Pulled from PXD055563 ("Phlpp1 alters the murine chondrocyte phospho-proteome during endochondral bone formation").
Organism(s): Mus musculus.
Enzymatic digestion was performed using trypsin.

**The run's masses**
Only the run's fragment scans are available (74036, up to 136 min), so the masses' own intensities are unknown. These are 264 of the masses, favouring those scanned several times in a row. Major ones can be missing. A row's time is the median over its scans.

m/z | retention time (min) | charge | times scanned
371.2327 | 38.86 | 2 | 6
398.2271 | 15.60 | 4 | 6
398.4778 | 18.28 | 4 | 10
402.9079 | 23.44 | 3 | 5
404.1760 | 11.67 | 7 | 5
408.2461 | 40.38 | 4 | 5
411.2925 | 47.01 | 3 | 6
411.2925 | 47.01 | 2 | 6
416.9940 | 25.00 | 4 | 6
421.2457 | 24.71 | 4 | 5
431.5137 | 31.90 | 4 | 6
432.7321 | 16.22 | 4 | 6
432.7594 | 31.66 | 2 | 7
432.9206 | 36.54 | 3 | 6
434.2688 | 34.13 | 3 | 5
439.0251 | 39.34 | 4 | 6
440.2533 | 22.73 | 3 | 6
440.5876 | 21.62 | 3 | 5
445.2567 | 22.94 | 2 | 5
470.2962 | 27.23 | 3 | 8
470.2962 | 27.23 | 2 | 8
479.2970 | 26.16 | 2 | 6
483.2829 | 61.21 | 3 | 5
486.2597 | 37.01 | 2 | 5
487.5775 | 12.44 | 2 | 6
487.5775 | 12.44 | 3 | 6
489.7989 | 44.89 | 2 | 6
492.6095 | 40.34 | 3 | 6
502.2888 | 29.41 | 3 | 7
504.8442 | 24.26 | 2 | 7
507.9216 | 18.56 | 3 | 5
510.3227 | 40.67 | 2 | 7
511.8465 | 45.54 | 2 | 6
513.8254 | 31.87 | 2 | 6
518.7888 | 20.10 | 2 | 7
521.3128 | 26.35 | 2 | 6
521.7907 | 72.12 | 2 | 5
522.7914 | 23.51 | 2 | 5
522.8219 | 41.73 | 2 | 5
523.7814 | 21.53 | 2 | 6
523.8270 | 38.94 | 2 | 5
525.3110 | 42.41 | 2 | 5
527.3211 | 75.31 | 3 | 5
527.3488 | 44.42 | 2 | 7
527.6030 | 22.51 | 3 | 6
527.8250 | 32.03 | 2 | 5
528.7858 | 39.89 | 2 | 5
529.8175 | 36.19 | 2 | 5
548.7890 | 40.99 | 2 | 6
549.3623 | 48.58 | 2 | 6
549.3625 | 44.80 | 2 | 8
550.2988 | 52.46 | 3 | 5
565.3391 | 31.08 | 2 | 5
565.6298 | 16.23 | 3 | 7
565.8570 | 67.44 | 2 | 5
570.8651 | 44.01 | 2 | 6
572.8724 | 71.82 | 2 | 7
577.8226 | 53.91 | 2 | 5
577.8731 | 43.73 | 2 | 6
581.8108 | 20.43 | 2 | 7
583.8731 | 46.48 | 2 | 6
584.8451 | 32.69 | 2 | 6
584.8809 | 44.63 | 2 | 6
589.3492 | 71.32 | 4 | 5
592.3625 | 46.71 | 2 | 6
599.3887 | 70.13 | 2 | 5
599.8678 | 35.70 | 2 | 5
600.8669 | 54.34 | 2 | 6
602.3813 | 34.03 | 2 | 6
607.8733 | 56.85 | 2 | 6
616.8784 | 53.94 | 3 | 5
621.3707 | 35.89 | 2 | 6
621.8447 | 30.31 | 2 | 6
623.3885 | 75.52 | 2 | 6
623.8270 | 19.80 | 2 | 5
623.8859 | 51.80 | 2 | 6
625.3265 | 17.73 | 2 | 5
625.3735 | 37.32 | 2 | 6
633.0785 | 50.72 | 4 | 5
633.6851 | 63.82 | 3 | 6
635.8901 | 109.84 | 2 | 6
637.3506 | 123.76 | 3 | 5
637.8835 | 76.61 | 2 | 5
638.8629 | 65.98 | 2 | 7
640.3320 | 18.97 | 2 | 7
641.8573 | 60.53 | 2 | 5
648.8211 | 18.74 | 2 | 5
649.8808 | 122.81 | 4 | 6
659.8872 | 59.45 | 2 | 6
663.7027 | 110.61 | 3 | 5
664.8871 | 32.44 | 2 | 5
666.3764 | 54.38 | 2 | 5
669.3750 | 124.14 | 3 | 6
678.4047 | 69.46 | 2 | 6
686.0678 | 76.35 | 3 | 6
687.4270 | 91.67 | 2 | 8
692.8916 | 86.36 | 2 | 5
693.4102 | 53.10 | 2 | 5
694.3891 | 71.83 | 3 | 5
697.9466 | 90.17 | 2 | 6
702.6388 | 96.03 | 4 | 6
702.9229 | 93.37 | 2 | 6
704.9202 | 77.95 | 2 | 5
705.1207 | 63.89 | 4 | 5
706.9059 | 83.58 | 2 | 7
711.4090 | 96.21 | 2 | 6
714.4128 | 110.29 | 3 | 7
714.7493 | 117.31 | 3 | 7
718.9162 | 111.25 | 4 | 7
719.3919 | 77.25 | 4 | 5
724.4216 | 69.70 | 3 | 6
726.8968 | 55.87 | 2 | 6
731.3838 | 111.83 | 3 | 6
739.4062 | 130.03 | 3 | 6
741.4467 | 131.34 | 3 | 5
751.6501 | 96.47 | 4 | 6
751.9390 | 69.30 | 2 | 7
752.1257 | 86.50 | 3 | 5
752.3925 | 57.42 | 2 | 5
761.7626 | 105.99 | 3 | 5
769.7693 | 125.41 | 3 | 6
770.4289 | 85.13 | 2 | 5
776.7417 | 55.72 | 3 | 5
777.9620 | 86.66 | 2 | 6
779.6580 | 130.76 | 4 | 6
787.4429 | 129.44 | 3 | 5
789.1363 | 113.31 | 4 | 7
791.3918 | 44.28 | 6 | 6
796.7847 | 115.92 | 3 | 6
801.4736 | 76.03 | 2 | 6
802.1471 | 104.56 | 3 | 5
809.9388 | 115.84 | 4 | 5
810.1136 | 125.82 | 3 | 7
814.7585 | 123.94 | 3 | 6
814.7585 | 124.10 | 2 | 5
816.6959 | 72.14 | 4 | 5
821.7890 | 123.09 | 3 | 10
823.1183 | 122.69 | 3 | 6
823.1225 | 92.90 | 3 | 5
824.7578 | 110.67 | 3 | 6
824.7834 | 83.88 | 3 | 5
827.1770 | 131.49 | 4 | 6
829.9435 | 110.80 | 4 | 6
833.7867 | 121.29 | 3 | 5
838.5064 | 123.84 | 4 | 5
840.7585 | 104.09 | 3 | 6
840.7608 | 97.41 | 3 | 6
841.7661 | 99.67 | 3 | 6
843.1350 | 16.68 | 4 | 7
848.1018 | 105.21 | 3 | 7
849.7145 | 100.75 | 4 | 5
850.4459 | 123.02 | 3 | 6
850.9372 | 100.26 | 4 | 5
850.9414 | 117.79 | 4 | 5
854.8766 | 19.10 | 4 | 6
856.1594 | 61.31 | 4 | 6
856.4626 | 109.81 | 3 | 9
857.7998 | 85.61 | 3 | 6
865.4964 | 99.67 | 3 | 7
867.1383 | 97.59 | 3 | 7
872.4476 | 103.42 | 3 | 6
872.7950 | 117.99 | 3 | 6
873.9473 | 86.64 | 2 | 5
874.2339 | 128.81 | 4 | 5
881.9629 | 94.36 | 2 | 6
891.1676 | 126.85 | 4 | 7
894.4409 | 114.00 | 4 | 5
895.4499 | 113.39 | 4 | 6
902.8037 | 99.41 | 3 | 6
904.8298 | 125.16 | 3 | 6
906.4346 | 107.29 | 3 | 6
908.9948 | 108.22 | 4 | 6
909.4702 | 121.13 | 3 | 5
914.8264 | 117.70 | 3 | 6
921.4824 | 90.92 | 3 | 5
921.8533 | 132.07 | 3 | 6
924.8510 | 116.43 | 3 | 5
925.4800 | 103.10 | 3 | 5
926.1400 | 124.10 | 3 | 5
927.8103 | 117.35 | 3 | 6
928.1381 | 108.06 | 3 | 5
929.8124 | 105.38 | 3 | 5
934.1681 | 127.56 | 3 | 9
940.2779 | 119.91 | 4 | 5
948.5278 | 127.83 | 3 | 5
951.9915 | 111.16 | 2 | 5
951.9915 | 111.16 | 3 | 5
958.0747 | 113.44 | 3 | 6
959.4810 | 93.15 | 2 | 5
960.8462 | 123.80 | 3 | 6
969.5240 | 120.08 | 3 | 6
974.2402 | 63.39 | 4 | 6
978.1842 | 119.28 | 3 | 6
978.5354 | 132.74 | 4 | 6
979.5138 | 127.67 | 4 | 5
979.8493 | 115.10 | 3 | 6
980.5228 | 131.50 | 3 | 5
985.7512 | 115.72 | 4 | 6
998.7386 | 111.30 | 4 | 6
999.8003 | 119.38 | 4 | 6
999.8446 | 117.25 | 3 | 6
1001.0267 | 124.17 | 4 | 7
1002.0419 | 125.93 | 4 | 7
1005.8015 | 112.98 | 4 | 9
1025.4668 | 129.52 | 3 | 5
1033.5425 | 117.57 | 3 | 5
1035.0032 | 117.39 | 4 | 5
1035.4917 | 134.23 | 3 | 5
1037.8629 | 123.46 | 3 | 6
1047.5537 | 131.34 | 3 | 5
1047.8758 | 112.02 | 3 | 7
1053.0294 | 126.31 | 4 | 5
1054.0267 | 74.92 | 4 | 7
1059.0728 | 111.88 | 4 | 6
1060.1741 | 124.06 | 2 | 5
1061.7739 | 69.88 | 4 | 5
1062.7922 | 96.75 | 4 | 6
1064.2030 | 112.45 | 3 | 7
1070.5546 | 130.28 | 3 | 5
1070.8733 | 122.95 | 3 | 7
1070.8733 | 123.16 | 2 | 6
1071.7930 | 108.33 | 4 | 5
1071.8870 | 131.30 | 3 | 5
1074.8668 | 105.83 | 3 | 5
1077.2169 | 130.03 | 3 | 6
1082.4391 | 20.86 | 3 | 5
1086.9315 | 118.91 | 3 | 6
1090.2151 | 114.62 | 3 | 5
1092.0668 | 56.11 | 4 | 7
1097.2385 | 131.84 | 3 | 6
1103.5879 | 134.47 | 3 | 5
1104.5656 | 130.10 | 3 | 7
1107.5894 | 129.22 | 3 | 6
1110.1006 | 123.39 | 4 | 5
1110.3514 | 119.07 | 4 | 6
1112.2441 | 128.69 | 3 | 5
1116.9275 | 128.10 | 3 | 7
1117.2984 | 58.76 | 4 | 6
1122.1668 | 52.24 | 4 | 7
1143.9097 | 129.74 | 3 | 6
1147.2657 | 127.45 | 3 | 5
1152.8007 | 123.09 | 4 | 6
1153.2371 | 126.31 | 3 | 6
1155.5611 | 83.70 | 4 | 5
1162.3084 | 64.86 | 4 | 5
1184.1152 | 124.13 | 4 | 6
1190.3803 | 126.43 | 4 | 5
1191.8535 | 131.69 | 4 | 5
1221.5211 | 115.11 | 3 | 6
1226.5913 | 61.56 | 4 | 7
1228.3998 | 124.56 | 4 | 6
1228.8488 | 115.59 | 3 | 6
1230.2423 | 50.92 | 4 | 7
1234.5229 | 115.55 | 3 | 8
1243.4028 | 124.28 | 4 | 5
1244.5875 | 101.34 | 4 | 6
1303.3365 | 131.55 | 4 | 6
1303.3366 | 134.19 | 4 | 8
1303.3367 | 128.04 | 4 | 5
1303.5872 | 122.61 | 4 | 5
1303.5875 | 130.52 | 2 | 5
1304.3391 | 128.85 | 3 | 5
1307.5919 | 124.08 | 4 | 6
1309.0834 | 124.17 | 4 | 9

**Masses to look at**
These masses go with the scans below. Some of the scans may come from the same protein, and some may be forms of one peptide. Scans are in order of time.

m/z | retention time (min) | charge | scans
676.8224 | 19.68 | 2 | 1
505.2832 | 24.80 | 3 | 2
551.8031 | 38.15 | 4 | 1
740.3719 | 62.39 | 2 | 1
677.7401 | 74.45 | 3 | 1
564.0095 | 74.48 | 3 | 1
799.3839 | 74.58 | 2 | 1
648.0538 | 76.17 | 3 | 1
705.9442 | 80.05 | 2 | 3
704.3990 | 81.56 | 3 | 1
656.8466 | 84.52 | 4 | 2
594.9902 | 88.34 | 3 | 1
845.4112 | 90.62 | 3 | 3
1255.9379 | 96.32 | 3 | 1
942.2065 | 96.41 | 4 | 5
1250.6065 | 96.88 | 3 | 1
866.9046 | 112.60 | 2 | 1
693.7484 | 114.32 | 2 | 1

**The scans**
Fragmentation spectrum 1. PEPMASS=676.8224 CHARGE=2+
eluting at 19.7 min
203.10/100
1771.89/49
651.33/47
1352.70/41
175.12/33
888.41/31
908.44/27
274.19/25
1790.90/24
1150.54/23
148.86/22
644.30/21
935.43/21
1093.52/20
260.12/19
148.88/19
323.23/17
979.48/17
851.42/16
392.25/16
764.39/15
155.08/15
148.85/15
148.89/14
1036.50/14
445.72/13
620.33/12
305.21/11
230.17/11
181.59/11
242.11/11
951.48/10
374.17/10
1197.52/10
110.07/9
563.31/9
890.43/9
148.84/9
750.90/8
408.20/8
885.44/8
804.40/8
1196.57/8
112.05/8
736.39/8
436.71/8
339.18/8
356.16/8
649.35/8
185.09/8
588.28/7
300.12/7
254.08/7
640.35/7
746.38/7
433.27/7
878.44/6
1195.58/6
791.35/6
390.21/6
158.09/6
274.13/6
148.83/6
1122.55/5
Labelled peaks: {"y2-18": 185.09, "y2": 203.10, "y3-18": 242.11, "y3": 260.12, "whole tag": 305.21, "y5-18": 356.16, "y5": 374.17, "b1": 392.25, "b4": 563.31, "b5": 620.33, "a7": 736.39, "b7-18": 746.38, "b7": 764.39, "b8": 851.42, "b9-18": 890.43, "b9": 908.44, "a10": 951.48, "b10": 979.48, "b11": 1036.50, "b12": 1093.52, "a13": 1122.55, "b13": 1150.54}
Possible sequences:
1. [TMTpro]-SGGGGGSSGAGGGPS	very high
Source protein: Signal peptidase complex subunit 2 (Spcs2, Q9CYN2)

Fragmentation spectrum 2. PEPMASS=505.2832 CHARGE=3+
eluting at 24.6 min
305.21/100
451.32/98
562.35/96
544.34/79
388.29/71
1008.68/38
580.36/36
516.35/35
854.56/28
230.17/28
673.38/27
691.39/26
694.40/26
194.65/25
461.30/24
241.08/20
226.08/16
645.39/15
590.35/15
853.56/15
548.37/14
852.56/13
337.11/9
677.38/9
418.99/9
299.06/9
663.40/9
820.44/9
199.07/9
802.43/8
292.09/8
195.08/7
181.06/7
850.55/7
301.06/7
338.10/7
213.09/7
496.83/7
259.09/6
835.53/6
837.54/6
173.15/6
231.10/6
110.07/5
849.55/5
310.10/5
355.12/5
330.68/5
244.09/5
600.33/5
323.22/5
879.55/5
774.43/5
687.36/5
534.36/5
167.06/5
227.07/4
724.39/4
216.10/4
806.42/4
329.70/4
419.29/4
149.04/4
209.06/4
Labelled peaks: {"whole tag": 305.21, "y1": 451.32, "a2": 534.36, "b2-18": 544.34, "b2": 562.35, "y2": 580.36, "a3": 663.40, "b3-18": 673.38, "y3-17": 677.38, "b3": 691.39, "y3": 694.40, "b4-18": 802.43, "y4-17": 806.42, "b4": 820.44}
Possible sequences:
1. EK[TMTpro]EENEK[TMTpro]	very high
Source protein: Proteasome subunit alpha type-7 (Psma7, Q9Z2U0)

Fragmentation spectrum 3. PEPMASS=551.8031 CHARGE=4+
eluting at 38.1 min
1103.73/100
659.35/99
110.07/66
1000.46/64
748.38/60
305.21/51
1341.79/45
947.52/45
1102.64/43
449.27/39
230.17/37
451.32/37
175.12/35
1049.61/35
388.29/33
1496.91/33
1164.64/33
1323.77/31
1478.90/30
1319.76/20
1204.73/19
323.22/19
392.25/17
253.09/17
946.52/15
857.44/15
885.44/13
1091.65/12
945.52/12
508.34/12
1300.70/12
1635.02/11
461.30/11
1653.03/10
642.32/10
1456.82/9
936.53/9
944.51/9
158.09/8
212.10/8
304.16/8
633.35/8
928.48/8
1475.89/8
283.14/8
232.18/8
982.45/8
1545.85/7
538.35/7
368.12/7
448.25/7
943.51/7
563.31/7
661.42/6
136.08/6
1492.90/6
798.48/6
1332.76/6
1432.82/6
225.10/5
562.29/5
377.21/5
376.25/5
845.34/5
Labelled peaks: {"immonium H": 110.07, "y1-17": 158.09, "y1": 175.12, "internal-PNA": 283.14, "whole tag": 305.21, "internal-DHD": 368.12, "y3": 377.21, "b1": 392.25, "y4": 448.25, "b2": 449.27, "y5": 562.29, "b4": 633.35, "y6-17": 642.32, "y6": 659.35, "internal-DLK[TMTpro]": 661.42, "b5": 748.38, "internal-HDLK[TMTpro]": 798.48, "a6": 857.44, "b6": 885.44, "b7-18": 982.45, "b7": 1000.46, "y7": 1091.65, "y8": 1204.73, "y9": 1319.76, "y10": 1456.82, "b9": 1545.85}
Possible sequences:
1. [TMTpro]-SGPSDHDLK[TMTpro]PNATTR	very high
Source protein: Phosphatidylinositol 3-kinase catalytic subunit type 3 (Pik3c3, Q6PF93)

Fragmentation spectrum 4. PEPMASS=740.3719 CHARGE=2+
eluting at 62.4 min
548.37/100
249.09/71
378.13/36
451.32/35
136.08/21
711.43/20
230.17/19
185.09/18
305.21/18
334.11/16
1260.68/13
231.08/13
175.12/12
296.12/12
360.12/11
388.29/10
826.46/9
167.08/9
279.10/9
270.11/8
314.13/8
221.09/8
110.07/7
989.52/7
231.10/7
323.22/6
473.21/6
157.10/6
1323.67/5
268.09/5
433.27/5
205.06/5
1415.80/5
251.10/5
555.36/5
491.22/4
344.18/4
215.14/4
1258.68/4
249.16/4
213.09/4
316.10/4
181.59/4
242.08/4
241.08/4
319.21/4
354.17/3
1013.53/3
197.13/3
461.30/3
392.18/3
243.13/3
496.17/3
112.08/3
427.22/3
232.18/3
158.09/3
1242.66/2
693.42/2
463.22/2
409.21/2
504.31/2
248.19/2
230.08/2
Labelled peaks: {"immonium Y": 136.08, "b2-64": 185.09, "internal-TE-18": 213.09, "internal-EL-28": 215.14, "a2": 221.09, "b2-18": 231.08, "internal-TE": 231.10, "internal-EL": 243.13, "b2": 249.09, "internal-YD": 279.10, "whole tag": 305.21, "b3-64": 314.13, "internal-TEL": 344.18, "b3-18": 360.12, "b3": 378.13, "internal-LYD": 392.18, "b4-64": 427.22, "y1": 451.32, "a4": 463.22, "b4-18": 473.21, "b4": 491.22, "y2": 548.37, "y3-18": 693.42, "y3": 711.43, "y4": 826.46, "y5": 989.52}
Possible sequences:
1. M[Oxidation]TELYDYPK[TMTpro]	very high
Source protein: Prolyl endopeptidase (Prep, Q9QUR6)

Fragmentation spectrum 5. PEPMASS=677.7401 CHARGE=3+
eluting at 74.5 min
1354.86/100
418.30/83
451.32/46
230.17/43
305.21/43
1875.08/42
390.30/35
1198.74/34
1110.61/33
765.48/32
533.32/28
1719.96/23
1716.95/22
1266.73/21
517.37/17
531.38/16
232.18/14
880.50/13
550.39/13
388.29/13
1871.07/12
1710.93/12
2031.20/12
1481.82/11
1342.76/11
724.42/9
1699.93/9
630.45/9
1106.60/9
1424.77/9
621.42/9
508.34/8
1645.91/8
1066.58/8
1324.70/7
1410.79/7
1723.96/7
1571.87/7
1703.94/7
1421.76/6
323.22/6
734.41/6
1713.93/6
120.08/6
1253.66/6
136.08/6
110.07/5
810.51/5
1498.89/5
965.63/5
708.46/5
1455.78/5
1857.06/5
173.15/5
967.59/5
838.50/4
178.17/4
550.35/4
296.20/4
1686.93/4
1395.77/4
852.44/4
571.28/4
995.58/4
Labelled peaks: {"whole tag": 305.21, "a1": 390.30, "b1": 418.30, "y1": 451.32, "b2": 533.32, "y2": 550.39, "y3": 621.42, "y4": 708.46, "internal-DK[TMTpro]W": 734.41, "y5": 765.48, "y6": 880.50, "b3": 965.63, "y7": 1066.58, "b5": 1266.73, "b7": 1410.79, "b8": 1481.82, "y8": 1498.89, "p": 2031.20}
Possible sequences:
1. [TMTpro]-IDK[TMTpro]WDGSAVK[TMTpro]	very high
Source protein: Signal peptidase complex subunit 2 (Spcs2, Q9CYN2)

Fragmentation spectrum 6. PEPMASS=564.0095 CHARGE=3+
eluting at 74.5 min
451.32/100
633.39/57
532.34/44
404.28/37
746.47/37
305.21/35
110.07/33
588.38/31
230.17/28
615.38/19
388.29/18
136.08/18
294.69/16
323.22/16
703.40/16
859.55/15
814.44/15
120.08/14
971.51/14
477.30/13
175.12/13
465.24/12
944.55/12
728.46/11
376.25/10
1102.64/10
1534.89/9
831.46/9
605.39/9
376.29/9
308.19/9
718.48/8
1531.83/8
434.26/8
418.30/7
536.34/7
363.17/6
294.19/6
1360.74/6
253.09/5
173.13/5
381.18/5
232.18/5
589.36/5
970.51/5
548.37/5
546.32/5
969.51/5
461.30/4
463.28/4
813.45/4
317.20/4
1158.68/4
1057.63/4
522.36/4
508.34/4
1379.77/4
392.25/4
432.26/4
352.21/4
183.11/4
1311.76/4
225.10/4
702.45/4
Labelled peaks: {"immonium H": 110.07, "internal-DH-28": 225.10, "internal-DH": 253.09, "y2^2": 294.69, "whole tag": 305.21, "y3^2": 352.21, "a1": 376.29, "b1": 404.28, "y1": 451.32, "b2": 532.34, "y2": 588.38, "a3": 605.39, "b3-18": 615.38, "b3": 633.39, "y3": 703.40, "a4": 718.48, "b4-18": 728.46, "b4": 746.47, "y4-18": 813.45, "y4-17": 814.44, "y4": 831.46, "b5": 859.55, "y5": 944.55, "y6": 1057.63, "b7": 1102.64, "y7": 1158.68}
Possible sequences:
1. [TMTpro]-VQTLLQDHK[TMTpro]	very high
Source protein: Mitochondrial nicotinamide adenine dinucleotide transporter SLC25A51 (Slc25a51, Q5HZI9)

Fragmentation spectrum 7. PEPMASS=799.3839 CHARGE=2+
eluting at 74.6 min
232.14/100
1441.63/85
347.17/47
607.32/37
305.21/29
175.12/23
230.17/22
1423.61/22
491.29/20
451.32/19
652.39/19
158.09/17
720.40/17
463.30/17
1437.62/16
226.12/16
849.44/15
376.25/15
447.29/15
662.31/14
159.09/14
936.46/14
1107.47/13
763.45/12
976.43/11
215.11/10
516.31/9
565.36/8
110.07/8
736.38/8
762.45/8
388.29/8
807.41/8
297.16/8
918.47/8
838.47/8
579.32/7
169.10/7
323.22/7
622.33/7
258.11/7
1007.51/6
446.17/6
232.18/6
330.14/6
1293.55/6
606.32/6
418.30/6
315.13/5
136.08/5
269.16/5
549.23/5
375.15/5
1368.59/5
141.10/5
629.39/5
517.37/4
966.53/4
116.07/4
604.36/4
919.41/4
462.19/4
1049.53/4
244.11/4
Labelled peaks: {"y1-17": 158.09, "immonium W": 159.09, "y1": 175.12, "y2-17": 215.11, "y2": 232.14, "internal-GAE": 258.11, "whole tag": 305.21, "internal-GGAE": 315.13, "y3-17": 330.14, "y3": 347.17, "y4": 462.19, "a1": 463.30, "b1": 491.29, "y5": 549.23, "b2": 622.33, "y6": 662.31, "b4": 736.38, "b5": 807.41, "y9": 919.41, "b6": 936.46, "y10": 976.43, "y11": 1107.47}
Possible sequences:
1. [TMTpro]-WMGGAELSDDGR	very high
Source protein: Prolyl endopeptidase (Prep, Q9QUR6)
Probably co-isolated: [TMTpro]-AAC[Carbamidomethyl]LESAQEPAGAWSNK[TMTpro] (3+, m/z 800.08): b2 447.29, y1 451.32, y2 565.36, b3 607.32, y3 652.39, b4 720.40, y4 838.47, b5 849.44, y6 966.53, b7 1007.51

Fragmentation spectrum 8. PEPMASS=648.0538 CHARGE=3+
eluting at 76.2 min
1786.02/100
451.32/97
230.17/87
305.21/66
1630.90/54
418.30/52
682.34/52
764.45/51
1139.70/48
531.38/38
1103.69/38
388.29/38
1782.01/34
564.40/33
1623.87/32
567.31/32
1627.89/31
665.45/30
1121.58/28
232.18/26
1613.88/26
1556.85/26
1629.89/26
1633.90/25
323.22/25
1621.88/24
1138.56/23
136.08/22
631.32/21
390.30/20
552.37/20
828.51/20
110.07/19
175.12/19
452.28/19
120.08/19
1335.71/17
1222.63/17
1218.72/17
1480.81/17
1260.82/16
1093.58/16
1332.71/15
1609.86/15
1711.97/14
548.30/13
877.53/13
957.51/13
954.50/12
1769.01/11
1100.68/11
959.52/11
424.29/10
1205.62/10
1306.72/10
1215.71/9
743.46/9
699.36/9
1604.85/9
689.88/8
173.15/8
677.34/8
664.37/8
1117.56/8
Labelled peaks: {"immonium F": 120.08, "immonium Y": 136.08, "whole tag": 305.21, "a1": 424.29, "y1": 451.32, "b1": 452.28, "y2": 564.40, "b2": 567.31, "y3": 665.45, "b3": 682.34, "b6^2": 689.88, "y4": 828.51, "y5": 1260.82}
Possible sequences:
1. [TMTpro]-FDDK[TMTpro]YTLK[TMTpro]	very high
Source protein: Signal peptidase complex subunit 2 (Spcs2, Q9CYN2)

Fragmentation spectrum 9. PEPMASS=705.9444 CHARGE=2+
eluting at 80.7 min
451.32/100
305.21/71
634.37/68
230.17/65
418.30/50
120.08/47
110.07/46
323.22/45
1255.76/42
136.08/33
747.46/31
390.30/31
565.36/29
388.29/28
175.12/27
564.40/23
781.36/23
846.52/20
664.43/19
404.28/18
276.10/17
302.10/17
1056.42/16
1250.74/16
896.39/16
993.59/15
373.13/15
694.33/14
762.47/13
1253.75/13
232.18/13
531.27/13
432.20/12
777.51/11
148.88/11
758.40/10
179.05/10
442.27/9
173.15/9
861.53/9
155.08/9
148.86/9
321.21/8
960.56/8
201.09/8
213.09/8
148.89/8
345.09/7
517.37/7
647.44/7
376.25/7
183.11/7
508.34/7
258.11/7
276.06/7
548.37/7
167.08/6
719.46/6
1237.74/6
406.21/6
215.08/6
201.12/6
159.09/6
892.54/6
Labelled peaks: {"whole tag": 305.21, "a1": 390.30, "b1": 418.30, "y1": 451.32, "y2": 565.36, "b3": 634.37, "y3": 664.43, "a4": 719.46, "b4": 747.46, "y4": 777.51, "b5": 846.52, "y5": 892.54, "b6": 960.56, "y6": 993.59}
Possible sequences:
1. [TMTpro]-ITDIVNK[TMTpro]	very high
Source protein: Ral GTPase-activating protein subunit beta (Ralgapb, Q8BQZ4)

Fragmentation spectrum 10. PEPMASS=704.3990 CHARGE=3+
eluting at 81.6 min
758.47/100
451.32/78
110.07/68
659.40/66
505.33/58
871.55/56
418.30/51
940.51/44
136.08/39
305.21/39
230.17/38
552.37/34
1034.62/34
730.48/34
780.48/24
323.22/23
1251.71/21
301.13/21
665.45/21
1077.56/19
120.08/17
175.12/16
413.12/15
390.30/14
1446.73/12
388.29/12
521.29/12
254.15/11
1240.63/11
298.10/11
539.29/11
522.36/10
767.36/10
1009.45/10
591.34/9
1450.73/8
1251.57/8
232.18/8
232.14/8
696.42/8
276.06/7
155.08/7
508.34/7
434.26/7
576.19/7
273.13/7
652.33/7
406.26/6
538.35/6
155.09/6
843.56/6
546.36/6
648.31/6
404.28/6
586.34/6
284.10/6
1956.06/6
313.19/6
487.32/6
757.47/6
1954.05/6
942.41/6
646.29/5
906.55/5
Labelled peaks: {"immonium H": 110.07, "immonium Y": 136.08, "internal-PG": 155.08, "internal-PGV": 254.15, "internal-YH-28": 273.13, "internal-C[Carbamidomethyl]D": 276.06, "internal-HC[Carbamidomethyl]": 298.10, "internal-YH": 301.13, "whole tag": 305.21, "a1": 390.30, "internal-HC[Carbamidomethyl]D": 413.12, "b1": 418.30, "y1": 451.32, "b2-18": 487.32, "b2": 505.33, "y6^2": 539.29, "y2": 552.37, "internal-YHC[Carbamidomethyl]D": 576.19, "b8^2": 586.34, "b4": 659.40, "y3": 665.45, "a5": 730.48, "b5": 758.47, "y4": 780.48, "a6": 843.56, "b6": 871.55, "y5": 940.51, "b7": 1034.62, "y6": 1077.56, "y7": 1240.63, "b10": 1446.73}
Possible sequences:
1. [TMTpro]-LSPGVIYHC[Carbamidomethyl]DLTK[TMTpro]	very high
Source protein: Prolyl endopeptidase (Prep, Q9QUR6)

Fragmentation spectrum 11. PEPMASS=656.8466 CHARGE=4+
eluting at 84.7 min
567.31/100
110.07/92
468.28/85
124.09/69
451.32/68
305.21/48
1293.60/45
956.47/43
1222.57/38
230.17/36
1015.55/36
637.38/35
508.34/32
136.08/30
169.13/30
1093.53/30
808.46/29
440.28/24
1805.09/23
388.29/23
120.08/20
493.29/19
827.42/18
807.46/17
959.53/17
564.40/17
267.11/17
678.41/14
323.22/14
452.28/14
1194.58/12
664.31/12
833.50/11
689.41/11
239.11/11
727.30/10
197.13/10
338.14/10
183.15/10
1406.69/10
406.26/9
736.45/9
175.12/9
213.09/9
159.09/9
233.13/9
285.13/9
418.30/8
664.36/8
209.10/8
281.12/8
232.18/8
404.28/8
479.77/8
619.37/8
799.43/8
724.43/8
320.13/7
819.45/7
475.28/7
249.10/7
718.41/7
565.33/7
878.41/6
Labelled peaks: {"immonium H": 110.07, "immonium F": 120.08, "immonium Y": 136.08, "internal-PV-28": 169.13, "internal-PV": 197.13, "internal-DP": 213.09, "internal-HT": 239.11, "internal-EH-18": 249.10, "internal-EH": 267.11, "internal-FH": 285.13, "whole tag": 305.21, "internal-HEA-18": 320.13, "internal-HEA": 338.14, "y1": 451.32, "b1": 452.28, "y2": 508.34, "b2": 567.31, "y3-18": 619.37, "y3": 637.38, "b3": 664.36, "internal-PYEHEA": 727.30, "y4": 736.45, "a4": 799.43, "b4": 827.42, "y5": 833.50, "b5": 956.47, "b6": 1093.53, "a7": 1194.58, "b7": 1222.57, "b8": 1293.60, "b9": 1406.69}
Possible sequences:
1. [TMTpro]-FDPYEHEALFHTPVEGK[TMTpro]	very high
Source protein: GrpE protein homolog 1, mitochondrial (Grpel1, Q99LP6)

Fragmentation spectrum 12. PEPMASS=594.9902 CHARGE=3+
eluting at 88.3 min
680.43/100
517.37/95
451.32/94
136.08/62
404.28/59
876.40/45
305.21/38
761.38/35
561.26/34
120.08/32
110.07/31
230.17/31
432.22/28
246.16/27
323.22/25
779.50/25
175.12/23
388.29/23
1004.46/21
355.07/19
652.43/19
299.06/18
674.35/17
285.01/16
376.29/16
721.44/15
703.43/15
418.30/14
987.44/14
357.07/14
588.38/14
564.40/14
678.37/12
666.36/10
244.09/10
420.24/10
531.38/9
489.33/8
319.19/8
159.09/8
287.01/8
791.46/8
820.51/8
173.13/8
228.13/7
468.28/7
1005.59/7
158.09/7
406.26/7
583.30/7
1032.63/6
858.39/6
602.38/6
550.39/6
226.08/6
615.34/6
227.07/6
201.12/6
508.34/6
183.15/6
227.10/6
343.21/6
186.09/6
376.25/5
Labelled peaks: {"immonium Y": 136.08, "y1-17": 158.09, "internal-SL-28": 173.13, "y1": 175.12, "internal-SL": 201.12, "internal-VQ": 228.13, "internal-QD": 244.09, "y2": 246.16, "whole tag": 305.21, "a1": 376.29, "b1": 404.28, "y4": 432.22, "b2": 517.37, "y5": 561.26, "a3": 652.43, "y6": 674.35, "b3": 680.43, "y7": 761.38, "b4": 779.50, "y8-18": 858.39, "y8": 876.40, "y9-17": 987.44, "y9": 1004.46}
Possible sequences:
1. [TMTpro]-VLYVQDSLEGEAR	very high
Source protein: Prolyl endopeptidase (Prep, Q9QUR6)

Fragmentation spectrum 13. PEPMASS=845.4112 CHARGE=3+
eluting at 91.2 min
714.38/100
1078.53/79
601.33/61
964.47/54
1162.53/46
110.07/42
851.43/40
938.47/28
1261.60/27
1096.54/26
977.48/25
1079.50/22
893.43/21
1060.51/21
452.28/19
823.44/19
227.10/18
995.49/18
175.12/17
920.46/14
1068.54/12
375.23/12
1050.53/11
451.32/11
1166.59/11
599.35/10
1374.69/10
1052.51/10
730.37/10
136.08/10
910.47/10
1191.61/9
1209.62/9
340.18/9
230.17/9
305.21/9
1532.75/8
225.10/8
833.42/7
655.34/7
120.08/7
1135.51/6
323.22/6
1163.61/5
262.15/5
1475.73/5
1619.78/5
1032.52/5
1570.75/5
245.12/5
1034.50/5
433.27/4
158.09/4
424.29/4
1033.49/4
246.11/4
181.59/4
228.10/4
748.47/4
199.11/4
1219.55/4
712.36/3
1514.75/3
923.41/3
Labelled peaks: {"immonium H": 110.07, "immonium F": 120.08, "immonium Y": 136.08, "y1-17": 158.09, "y1": 175.12, "internal-EP-28": 199.11, "internal-HS": 225.10, "internal-EP": 227.10, "internal-SGT-18": 228.10, "y2-17": 245.12, "internal-SGT": 246.11, "y2": 262.15, "whole tag": 305.21, "internal-PEI": 340.18, "y3": 375.23, "a1": 424.29, "b1": 452.28, "b2": 599.35, "y5": 601.33, "y6-18": 712.36, "b3": 714.38, "y6": 730.37, "a4": 823.44, "b4-18": 833.42, "b4": 851.43, "y7": 893.43, "a5": 910.47, "b5-18": 920.46, "b5": 938.47, "y8": 964.47, "b6-18": 977.48, "b6": 995.49, "a7": 1068.54, "b7-18": 1078.53, "y9": 1079.50, "b7": 1096.54, "y10-64": 1162.53, "b8-18": 1191.61, "b8": 1209.62, "y11-64": 1261.60, "y12-64": 1374.69, "y13-64": 1475.73, "y14-64": 1532.75, "b11": 1570.75, "y15-64": 1619.78}
Possible sequences:
1. [TMTpro]-FFDHSGTLVM[Oxidation]DAYEPEISR	very high
Source protein: Signal peptidase complex subunit 2 (Spcs2, Q9CYN2)

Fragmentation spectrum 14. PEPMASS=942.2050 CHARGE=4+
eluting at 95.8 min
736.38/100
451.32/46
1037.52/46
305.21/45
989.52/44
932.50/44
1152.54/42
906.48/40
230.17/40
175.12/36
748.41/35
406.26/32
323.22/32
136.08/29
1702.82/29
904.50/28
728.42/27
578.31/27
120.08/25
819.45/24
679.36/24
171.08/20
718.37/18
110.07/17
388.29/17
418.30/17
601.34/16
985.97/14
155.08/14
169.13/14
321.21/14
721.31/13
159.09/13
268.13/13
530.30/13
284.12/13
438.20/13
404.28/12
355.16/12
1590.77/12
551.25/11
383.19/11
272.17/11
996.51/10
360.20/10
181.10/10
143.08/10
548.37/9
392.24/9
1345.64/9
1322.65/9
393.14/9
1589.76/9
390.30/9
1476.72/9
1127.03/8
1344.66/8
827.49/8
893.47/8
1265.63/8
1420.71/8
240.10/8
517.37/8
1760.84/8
Labelled peaks: {"immonium F": 120.08, "internal-GP[Oxidation]-28": 143.08, "internal-GP": 155.08, "internal-GP[Oxidation]": 171.08, "y1": 175.12, "internal-PGP[Oxidation]": 268.13, "internal-GP[Oxidation]P[Oxidation]": 284.12, "whole tag": 305.21, "internal-P[Oxidation]GSP": 355.16, "y3": 360.20, "internal-VGP[Oxidation]P[Oxidation]": 383.19, "b1": 392.24, "internal-PGP[Oxidation]P[Oxidation]G": 438.20, "y5": 530.30, "internal-PGP[Oxidation]P[Oxidation]GP[Oxidation]": 551.25, "b3": 578.31, "y6": 601.34, "b4": 679.36, "b5-18": 718.37, "b5": 736.38, "y7": 748.41, "y8": 819.45, "a7": 904.50, "y9": 906.48, "b7": 932.50, "b8": 989.52, "y10": 1037.52, "y23^2": 1127.03, "y11": 1152.54, "y12": 1265.63, "y13": 1322.65, "y15": 1476.72, "y16": 1589.76, "y16+i": 1590.77, "y17": 1702.82}
Possible sequences:
1. [TMTpro]-SGETGPVGP[Oxidation]P[Oxidation]GSPGP[Oxidation]P[Oxidation]GP[Oxidation]PGP[Oxidation]P[Oxidation]GPGIDMSAFAGLGQR	very low
2. [TMTpro]-SGETGPVGP[Oxidation]P[Oxidation]GSPGP[Oxidation]P[Oxidation]GP[Oxidation]PGP[Oxidation]PGP[Oxidation]GIDMSAFAGLGQR	very low
Source protein: Collagen alpha-1(II) chain (Col2a1, P28481), if the peptide is right

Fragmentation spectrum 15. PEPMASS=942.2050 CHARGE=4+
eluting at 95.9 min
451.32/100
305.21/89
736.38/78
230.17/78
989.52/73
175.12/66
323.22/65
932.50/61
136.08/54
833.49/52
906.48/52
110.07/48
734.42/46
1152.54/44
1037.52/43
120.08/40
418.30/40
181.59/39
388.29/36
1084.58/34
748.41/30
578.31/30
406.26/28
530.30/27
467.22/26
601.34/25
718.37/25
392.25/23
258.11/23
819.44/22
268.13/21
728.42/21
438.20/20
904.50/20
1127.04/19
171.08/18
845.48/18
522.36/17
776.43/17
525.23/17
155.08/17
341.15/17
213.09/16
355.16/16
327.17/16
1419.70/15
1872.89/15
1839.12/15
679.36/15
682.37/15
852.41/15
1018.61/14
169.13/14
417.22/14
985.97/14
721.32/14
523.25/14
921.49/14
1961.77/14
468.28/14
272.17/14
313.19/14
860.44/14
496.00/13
Labelled peaks: {"immonium F": 120.08, "y1": 175.12, "internal-P[Oxidation]GS": 258.11, "internal-PGP[Oxidation]": 268.13, "whole tag": 305.21, "internal-GP[Oxidation]P[Oxidation]G": 341.15, "internal-P[Oxidation]GSP": 355.16, "b1": 392.25, "internal-PGP[Oxidation]P[Oxidation]G": 438.20, "internal-P[Oxidation]P[Oxidation]GSPG": 525.23, "y5": 530.30, "b3": 578.31, "y6": 601.34, "b4": 679.36, "b5-18": 718.37, "b5": 736.38, "y7": 748.41, "y8": 819.44, "a7": 904.50, "y9": 906.48, "b7": 932.50, "b8": 989.52, "y10": 1037.52, "y23^2": 1127.04, "y11": 1152.54, "y14": 1419.70, "y19": 1872.89}
Possible sequences:
1. [TMTpro]-SGETGPVGP[Oxidation]P[Oxidation]GSPGP[Oxidation]P[Oxidation]GPP[Oxidation]GP[Oxidation]P[Oxidation]GPGIDMSAFAGLGQR	very low
2. [TMTpro]-SGETGPVGP[Oxidation]P[Oxidation]GSP[Oxidation]GP[Oxidation]P[Oxidation]GPP[Oxidation]GP[Oxidation]PGPGIDMSAFAGLGQR	very low
Source protein: Collagen alpha-1(II) chain (Col2a1, P28481), if the peptide is right

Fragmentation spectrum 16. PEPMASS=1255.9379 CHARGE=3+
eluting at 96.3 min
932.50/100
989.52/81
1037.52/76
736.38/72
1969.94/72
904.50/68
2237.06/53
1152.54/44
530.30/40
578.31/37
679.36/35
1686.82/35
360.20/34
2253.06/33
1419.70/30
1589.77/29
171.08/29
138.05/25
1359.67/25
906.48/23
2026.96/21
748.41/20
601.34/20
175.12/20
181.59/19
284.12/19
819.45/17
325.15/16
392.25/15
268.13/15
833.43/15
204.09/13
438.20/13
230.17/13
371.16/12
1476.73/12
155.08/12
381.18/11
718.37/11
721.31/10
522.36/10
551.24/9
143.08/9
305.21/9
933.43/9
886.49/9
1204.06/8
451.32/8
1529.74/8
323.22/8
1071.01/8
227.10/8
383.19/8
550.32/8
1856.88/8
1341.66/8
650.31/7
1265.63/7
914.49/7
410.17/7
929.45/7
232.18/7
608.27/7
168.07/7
Labelled peaks: {"internal-GP[Oxidation]-28": 143.08, "internal-GP": 155.08, "internal-GP[Oxidation]": 171.08, "y1": 175.12, "internal-P[Oxidation]P[Oxidation]": 227.10, "internal-GP[Oxidation]P": 268.13, "internal-GP[Oxidation]P[Oxidation]": 284.12, "whole tag": 305.21, "y3": 360.20, "internal-P[Oxidation]P[Oxidation]GS": 371.16, "internal-P[Oxidation]GP[Oxidation]P": 381.18, "internal-VGP[Oxidation]P[Oxidation]": 383.19, "b1": 392.25, "internal-P[Oxidation]GP[Oxidation]PG": 438.20, "y5": 530.30, "a3": 550.32, "internal-P[Oxidation]GP[Oxidation]PGP[Oxidation]": 551.24, "b3": 578.31, "y6": 601.34, "b4": 679.36, "b5-18": 718.37, "b5": 736.38, "y7": 748.41, "y8": 819.45, "b6": 833.43, "a7": 904.50, "y9": 906.48, "b7-18": 914.49, "b7": 932.50, "b8": 989.52, "y10": 1037.52, "y11": 1152.54, "y25^2": 1204.06, "y12": 1265.63, "b12-18": 1341.66, "b12": 1359.67, "y14": 1419.70, "y15": 1476.73, "b14": 1529.74, "y16": 1589.77, "y17": 1686.82, "y19": 1856.88, "y20": 1969.94, "y21": 2026.96, "y23": 2237.06}
Possible sequences:
1. [TMTpro]-SGETGPVGP[Oxidation]P[Oxidation]GSP[Oxidation]GP[Oxidation]PGP[Oxidation]P[Oxidation]GPP[Oxidation]GPGIDMSAFAGLGQR	moderate
Source protein: Collagen alpha-1(II) chain (Col2a1, P28481), if the peptide is right

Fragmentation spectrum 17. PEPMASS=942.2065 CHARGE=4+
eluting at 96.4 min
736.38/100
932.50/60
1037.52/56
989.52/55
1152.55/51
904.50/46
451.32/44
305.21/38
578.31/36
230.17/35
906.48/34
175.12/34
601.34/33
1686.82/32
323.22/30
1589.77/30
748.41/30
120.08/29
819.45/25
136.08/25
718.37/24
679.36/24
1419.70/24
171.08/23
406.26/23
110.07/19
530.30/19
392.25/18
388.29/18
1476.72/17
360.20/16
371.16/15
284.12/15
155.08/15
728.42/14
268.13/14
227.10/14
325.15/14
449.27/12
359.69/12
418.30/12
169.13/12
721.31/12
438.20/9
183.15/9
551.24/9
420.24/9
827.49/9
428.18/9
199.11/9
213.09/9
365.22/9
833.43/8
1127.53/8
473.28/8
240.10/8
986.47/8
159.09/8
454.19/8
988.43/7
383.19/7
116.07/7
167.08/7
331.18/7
Labelled peaks: {"immonium F": 120.08, "internal-GP": 155.08, "internal-GP[Oxidation]": 171.08, "y1": 175.12, "internal-P[Oxidation]P[Oxidation]-28": 199.11, "internal-P[Oxidation]P[Oxidation]": 227.10, "internal-GP[Oxidation]P": 268.13, "internal-GP[Oxidation]P[Oxidation]": 284.12, "whole tag": 305.21, "y3": 360.20, "internal-P[Oxidation]P[Oxidation]GS": 371.16, "internal-VGP[Oxidation]P[Oxidation]": 383.19, "b1": 392.25, "internal-P[Oxidation]GSP[Oxidation]G": 428.18, "internal-P[Oxidation]GP[Oxidation]PG": 438.20, "b2": 449.27, "y4": 473.28, "y5": 530.30, "internal-P[Oxidation]GP[Oxidation]PGP[Oxidation]": 551.24, "b3": 578.31, "y6": 601.34, "b4": 679.36, "b5-18": 718.37, "b5": 736.38, "y7": 748.41, "y8": 819.45, "b6": 833.43, "a7": 904.50, "y9": 906.48, "b7": 932.50, "b8": 989.52, "y10": 1037.52, "y11": 1152.55, "y14": 1419.70, "y15": 1476.72, "y16": 1589.77, "y17": 1686.82}
Possible sequences:
1. [TMTpro]-SGETGPVGP[Oxidation]P[Oxidation]GSP[Oxidation]GP[Oxidation]PGP[Oxidation]P[Oxidation]GPP[Oxidation]GPGIDMSAFAGLGQR	moderate
Source protein: Collagen alpha-1(II) chain (Col2a1, P28481), if the peptide is right

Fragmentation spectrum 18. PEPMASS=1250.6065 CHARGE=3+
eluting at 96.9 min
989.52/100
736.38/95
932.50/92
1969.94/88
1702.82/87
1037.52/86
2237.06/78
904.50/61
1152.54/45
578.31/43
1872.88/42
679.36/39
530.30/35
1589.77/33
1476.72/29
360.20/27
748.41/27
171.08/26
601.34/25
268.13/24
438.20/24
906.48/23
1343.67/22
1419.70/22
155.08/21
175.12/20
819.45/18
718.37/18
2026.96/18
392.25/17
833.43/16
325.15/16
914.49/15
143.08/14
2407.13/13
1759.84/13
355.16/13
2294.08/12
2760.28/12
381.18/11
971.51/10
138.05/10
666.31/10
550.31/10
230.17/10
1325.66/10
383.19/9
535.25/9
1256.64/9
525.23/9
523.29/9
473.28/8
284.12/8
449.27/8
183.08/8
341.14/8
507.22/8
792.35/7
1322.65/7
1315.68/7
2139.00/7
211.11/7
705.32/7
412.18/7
Labelled peaks: {"internal-P[Oxidation]G-28": 143.08, "internal-GP": 155.08, "internal-P[Oxidation]G": 171.08, "y1": 175.12, "internal-PP[Oxidation]": 211.11, "internal-GPP[Oxidation]": 268.13, "internal-P[Oxidation]GP[Oxidation]": 284.12, "internal-GPP[Oxidation]G": 325.15, "internal-GP[Oxidation]P[Oxidation]G": 341.14, "internal-PP[Oxidation]GS": 355.16, "y3": 360.20, "internal-P[Oxidation]GPP[Oxidation]": 381.18, "internal-PGID": 383.19, "b1": 392.25, "internal-P[Oxidation]GPP[Oxidation]G": 438.20, "b2": 449.27, "y4": 473.28, "internal-PP[Oxidation]GSP[Oxidation]G": 525.23, "y5": 530.30, "internal-P[Oxidation]GPP[Oxidation]GP": 535.25, "a3": 550.31, "b3": 578.31, "y6": 601.34, "b4": 679.36, "b5-18": 718.37, "b5": 736.38, "y7": 748.41, "y8": 819.45, "b6": 833.43, "a7": 904.50, "y9": 906.48, "b7-18": 914.49, "b7": 932.50, "b8-18": 971.51, "b8": 989.52, "y10": 1037.52, "y11": 1152.54, "b11": 1256.64, "a12": 1315.68, "y13": 1322.65, "b12-18": 1325.66, "b12": 1343.67, "y14": 1419.70, "y15": 1476.72, "y16": 1589.77, "y17": 1702.82, "y18": 1759.84, "y19": 1872.88, "y20": 1969.94, "y21": 2026.96, "y23": 2237.06, "y24": 2294.08, "y25": 2407.13}
Possible sequences:
1. [TMTpro]-SGETGPVGPP[Oxidation]GSP[Oxidation]GPP[Oxidation]GPP[Oxidation]GP[Oxidation]P[Oxidation]GPGIDMSAFAGLGQR	moderate
Source protein: Collagen alpha-1(II) chain (Col2a1, P28481), if the peptide is right

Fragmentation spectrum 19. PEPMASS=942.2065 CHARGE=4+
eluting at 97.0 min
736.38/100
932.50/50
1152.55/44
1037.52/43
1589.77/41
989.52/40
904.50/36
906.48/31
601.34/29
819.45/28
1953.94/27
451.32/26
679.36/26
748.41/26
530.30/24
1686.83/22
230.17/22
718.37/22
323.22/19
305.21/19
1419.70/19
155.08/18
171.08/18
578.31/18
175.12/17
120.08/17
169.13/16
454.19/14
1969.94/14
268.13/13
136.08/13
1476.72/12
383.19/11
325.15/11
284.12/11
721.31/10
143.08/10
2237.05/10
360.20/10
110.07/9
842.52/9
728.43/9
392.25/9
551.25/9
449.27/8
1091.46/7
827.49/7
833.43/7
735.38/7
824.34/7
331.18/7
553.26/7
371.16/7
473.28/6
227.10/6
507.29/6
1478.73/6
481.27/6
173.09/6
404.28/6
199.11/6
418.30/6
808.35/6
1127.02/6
Labelled peaks: {"immonium F": 120.08, "internal-GP[Oxidation]-28": 143.08, "internal-GP": 155.08, "internal-GP[Oxidation]": 171.08, "y1": 175.12, "internal-P[Oxidation]P[Oxidation]-28": 199.11, "internal-P[Oxidation]P[Oxidation]": 227.10, "internal-GP[Oxidation]P": 268.13, "internal-GP[Oxidation]P[Oxidation]": 284.12, "whole tag": 305.21, "y3": 360.20, "internal-P[Oxidation]P[Oxidation]GS": 371.16, "internal-VGP[Oxidation]P[Oxidation]": 383.19, "b1": 392.25, "b2": 449.27, "internal-P[Oxidation]GP[Oxidation]P[Oxidation]G": 454.19, "y4": 473.28, "y5": 530.30, "internal-P[Oxidation]P[Oxidation]GP[Oxidation]PG": 551.25, "internal-P[Oxidation]GPGID": 553.26, "b3": 578.31, "y6": 601.34, "b4": 679.36, "b5-18": 718.37, "b5": 736.38, "y7": 748.41, "y8": 819.45, "b6": 833.43, "a7": 904.50, "y9": 906.48, "b7": 932.50, "b8": 989.52, "y10": 1037.52, "y11": 1152.55, "y14": 1419.70, "y15": 1476.72, "y16": 1589.77, "y17": 1686.83, "y20": 1953.94, "y23": 2237.05}
Possible sequences:
1. [TMTpro]-SGETGPVGP[Oxidation]P[Oxidation]GSP[Oxidation]GP[Oxidation]P[Oxidation]GP[Oxidation]PGPP[Oxidation]GPGIDMSAFAGLGQR	moderate
Source protein: Collagen alpha-1(II) chain (Col2a1, P28481), if the peptide is right

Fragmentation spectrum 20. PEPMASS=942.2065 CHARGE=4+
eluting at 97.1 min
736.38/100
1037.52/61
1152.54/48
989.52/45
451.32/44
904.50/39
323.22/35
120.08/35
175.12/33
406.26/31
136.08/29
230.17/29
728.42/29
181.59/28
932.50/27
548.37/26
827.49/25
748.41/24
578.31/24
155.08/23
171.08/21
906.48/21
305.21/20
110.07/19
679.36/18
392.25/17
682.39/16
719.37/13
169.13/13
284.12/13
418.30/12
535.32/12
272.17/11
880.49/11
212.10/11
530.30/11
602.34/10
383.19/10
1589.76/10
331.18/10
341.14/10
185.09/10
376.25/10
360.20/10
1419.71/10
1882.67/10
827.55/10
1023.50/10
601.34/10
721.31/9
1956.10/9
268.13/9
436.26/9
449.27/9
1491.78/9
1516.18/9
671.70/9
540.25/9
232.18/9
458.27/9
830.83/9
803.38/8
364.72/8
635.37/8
Labelled peaks: {"immonium F": 120.08, "internal-GP": 155.08, "internal-GP[Oxidation]": 171.08, "y1": 175.12, "internal-GPG": 212.10, "internal-GP[Oxidation]P": 268.13, "internal-GP[Oxidation]P[Oxidation]": 284.12, "whole tag": 305.21, "internal-GP[Oxidation]P[Oxidation]G": 341.14, "y3": 360.20, "internal-VGP[Oxidation]P[Oxidation]": 383.19, "b1": 392.25, "b2": 449.27, "y5": 530.30, "b3": 578.31, "y6": 601.34, "b4": 679.36, "b5": 736.38, "y7": 748.41, "a7": 904.50, "y9": 906.48, "b7": 932.50, "b8": 989.52, "y10": 1037.52, "y11": 1152.54, "y14": 1419.71, "y16": 1589.76}
Possible sequences:
1. [TMTpro]-SGETGPVGP[Oxidation]P[Oxidation]GSP[Oxidation]GP[Oxidation]P[Oxidation]GP[Oxidation]PGPP[Oxidation]GPGIDMSAFAGLGQR	very low
2. [TMTpro]-SGETGPVGP[Oxidation]P[Oxidation]GSP[Oxidation]GP[Oxidation]P[Oxidation]GP[Oxidation]P[Oxidation]GPPGPGIDMSAFAGLGQR	very low
Source protein: Collagen alpha-1(II) chain (Col2a1, P28481), if the peptide is right

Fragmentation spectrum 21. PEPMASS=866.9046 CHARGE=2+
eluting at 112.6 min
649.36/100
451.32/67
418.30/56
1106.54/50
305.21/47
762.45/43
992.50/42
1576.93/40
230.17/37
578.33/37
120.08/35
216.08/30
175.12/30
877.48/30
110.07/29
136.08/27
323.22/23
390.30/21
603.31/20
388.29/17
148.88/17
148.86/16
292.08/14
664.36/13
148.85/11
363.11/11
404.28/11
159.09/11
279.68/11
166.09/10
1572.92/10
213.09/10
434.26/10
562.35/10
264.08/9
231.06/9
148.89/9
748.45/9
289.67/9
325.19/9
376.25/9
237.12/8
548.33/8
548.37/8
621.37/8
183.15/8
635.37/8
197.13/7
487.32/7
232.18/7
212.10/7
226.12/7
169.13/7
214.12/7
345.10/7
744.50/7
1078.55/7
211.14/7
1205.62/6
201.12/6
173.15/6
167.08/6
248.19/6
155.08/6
Labelled peaks: {"immonium F": 120.08, "y1": 166.09, "y2": 237.12, "whole tag": 305.21, "internal-DDN": 345.10, "internal-C[Carbamidomethyl]MA": 363.11, "a1": 390.30, "b1": 418.30, "b2": 578.33, "a3": 621.37, "b3": 649.36, "b4": 762.45, "b5": 877.48, "b6": 992.50, "a7": 1078.55, "b7": 1106.54, "b8": 1205.62}
Possible sequences:
1. [TMTpro]-IC[Carbamidomethyl]ALDDNVC[Carbamidomethyl]MAF	very high
Source protein: Proteasome subunit alpha type-7 (Psma7, Q9Z2U0)

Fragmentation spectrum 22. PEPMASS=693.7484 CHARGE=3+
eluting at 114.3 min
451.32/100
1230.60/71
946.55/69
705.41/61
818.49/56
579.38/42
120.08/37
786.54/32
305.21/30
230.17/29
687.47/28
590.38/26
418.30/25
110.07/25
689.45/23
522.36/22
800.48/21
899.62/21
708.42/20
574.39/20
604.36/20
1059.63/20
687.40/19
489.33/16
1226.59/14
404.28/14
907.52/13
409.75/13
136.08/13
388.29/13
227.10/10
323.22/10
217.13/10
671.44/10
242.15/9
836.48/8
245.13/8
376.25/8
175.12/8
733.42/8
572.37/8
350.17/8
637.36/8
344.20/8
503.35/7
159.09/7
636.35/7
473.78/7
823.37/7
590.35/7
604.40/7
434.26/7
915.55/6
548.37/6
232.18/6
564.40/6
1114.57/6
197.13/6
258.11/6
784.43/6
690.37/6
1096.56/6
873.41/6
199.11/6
Labelled peaks: {"internal-LQ": 242.15, "internal-QE": 258.11, "whole tag": 305.21, "b1": 418.30, "y1": 451.32, "b2": 489.33, "y2": 522.36, "y3": 579.38, "b3": 604.36, "b4-18": 687.40, "b4": 705.41, "y4": 708.42, "b5-18": 800.48, "b5": 818.49, "y5": 836.48, "y6": 907.52, "b6": 946.55, "b7": 1059.63}
Possible sequences:
1. [TMTpro]-LADTLQILAQEGAK[TMTpro]	very high
Source protein: Glutathione hydrolase 1 proenzyme (Ggt1, Q60928)

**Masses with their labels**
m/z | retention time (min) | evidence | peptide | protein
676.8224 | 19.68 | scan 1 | [TMTpro]-SGGGGGSSGAGGGPS | Spcs2
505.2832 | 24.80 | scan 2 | EK[TMTpro]EENEK[TMTpro] | Psma7
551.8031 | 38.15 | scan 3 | [TMTpro]-SGPSDHDLK[TMTpro]PNATTR | Pik3c3
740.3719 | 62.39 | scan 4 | M[Oxidation]TELYDYPK[TMTpro] | Prep
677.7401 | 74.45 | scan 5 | [TMTpro]-IDK[TMTpro]WDGSAVK[TMTpro] | Spcs2
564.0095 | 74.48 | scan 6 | [TMTpro]-VQTLLQDHK[TMTpro] | Slc25a51
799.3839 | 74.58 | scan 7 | [TMTpro]-WMGGAELSDDGR | Prep
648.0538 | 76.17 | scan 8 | [TMTpro]-FDDK[TMTpro]YTLK[TMTpro] | Spcs2
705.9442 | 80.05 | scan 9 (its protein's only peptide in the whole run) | [TMTpro]-ITDIVNK[TMTpro] | Ralgapb (rests on one peptide)
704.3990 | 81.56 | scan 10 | [TMTpro]-LSPGVIYHC[Carbamidomethyl]DLTK[TMTpro] | Prep
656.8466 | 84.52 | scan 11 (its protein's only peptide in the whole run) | [TMTpro]-FDPYEHEALFHTPVEGK[TMTpro] | Grpel1 (rests on one peptide)
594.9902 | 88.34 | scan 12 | [TMTpro]-VLYVQDSLEGEAR | Prep
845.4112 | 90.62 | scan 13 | [TMTpro]-FFDHSGTLVM[Oxidation]DAYEPEISR | Spcs2
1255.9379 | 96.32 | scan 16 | [TMTpro]-SGETGPVGP[Oxidation]P[Oxidation]GSP[Oxidation]GP[Oxidation]PGP[Oxidation]P[Oxidation]GPP[Oxidation]GPGIDMSAFAGLGQR (uncertain) | Col2a1, if the peptide is right
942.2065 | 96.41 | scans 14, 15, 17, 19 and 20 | [TMTpro]-SGETGPVGP[Oxidation]P[Oxidation]GSP[Oxidation]GP[Oxidation]P[Oxidation]GP[Oxidation]PGPP[Oxidation]GPGIDMSAFAGLGQR (uncertain) | Col2a1, if the peptide is right
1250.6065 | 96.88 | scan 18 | [TMTpro]-SGETGPVGPP[Oxidation]GSP[Oxidation]GPP[Oxidation]GPP[Oxidation]GP[Oxidation]P[Oxidation]GPGIDMSAFAGLGQR (uncertain) | Col2a1, if the peptide is right
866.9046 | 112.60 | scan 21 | [TMTpro]-IC[Carbamidomethyl]ALDDNVC[Carbamidomethyl]MAF | Psma7
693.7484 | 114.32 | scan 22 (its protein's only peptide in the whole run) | [TMTpro]-LADTLQILAQEGAK[TMTpro] | Ggt1 (rests on one peptide)

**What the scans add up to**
- Scans 1, 5, 8 and 13: 4 peptides of Signal peptidase complex subunit 2 (Spcs2, Q9CYN2). These scans cover residues 11-25, 48-57, 166-173 and 196-214 of its 226 residues.
- Scans 2 and 21: 2 peptides of Proteasome subunit alpha type-7 (Psma7, Q9Z2U0). These scans cover residues 62-73 and 235-241 of its 248 residues.
- Scans 4, 7, 10 and 12: 4 peptides of Prolyl endopeptidase (Prep, Q9QUR6). These scans cover residues 67-75, 99-111, 234-245 and 402-414 of its 710 residues.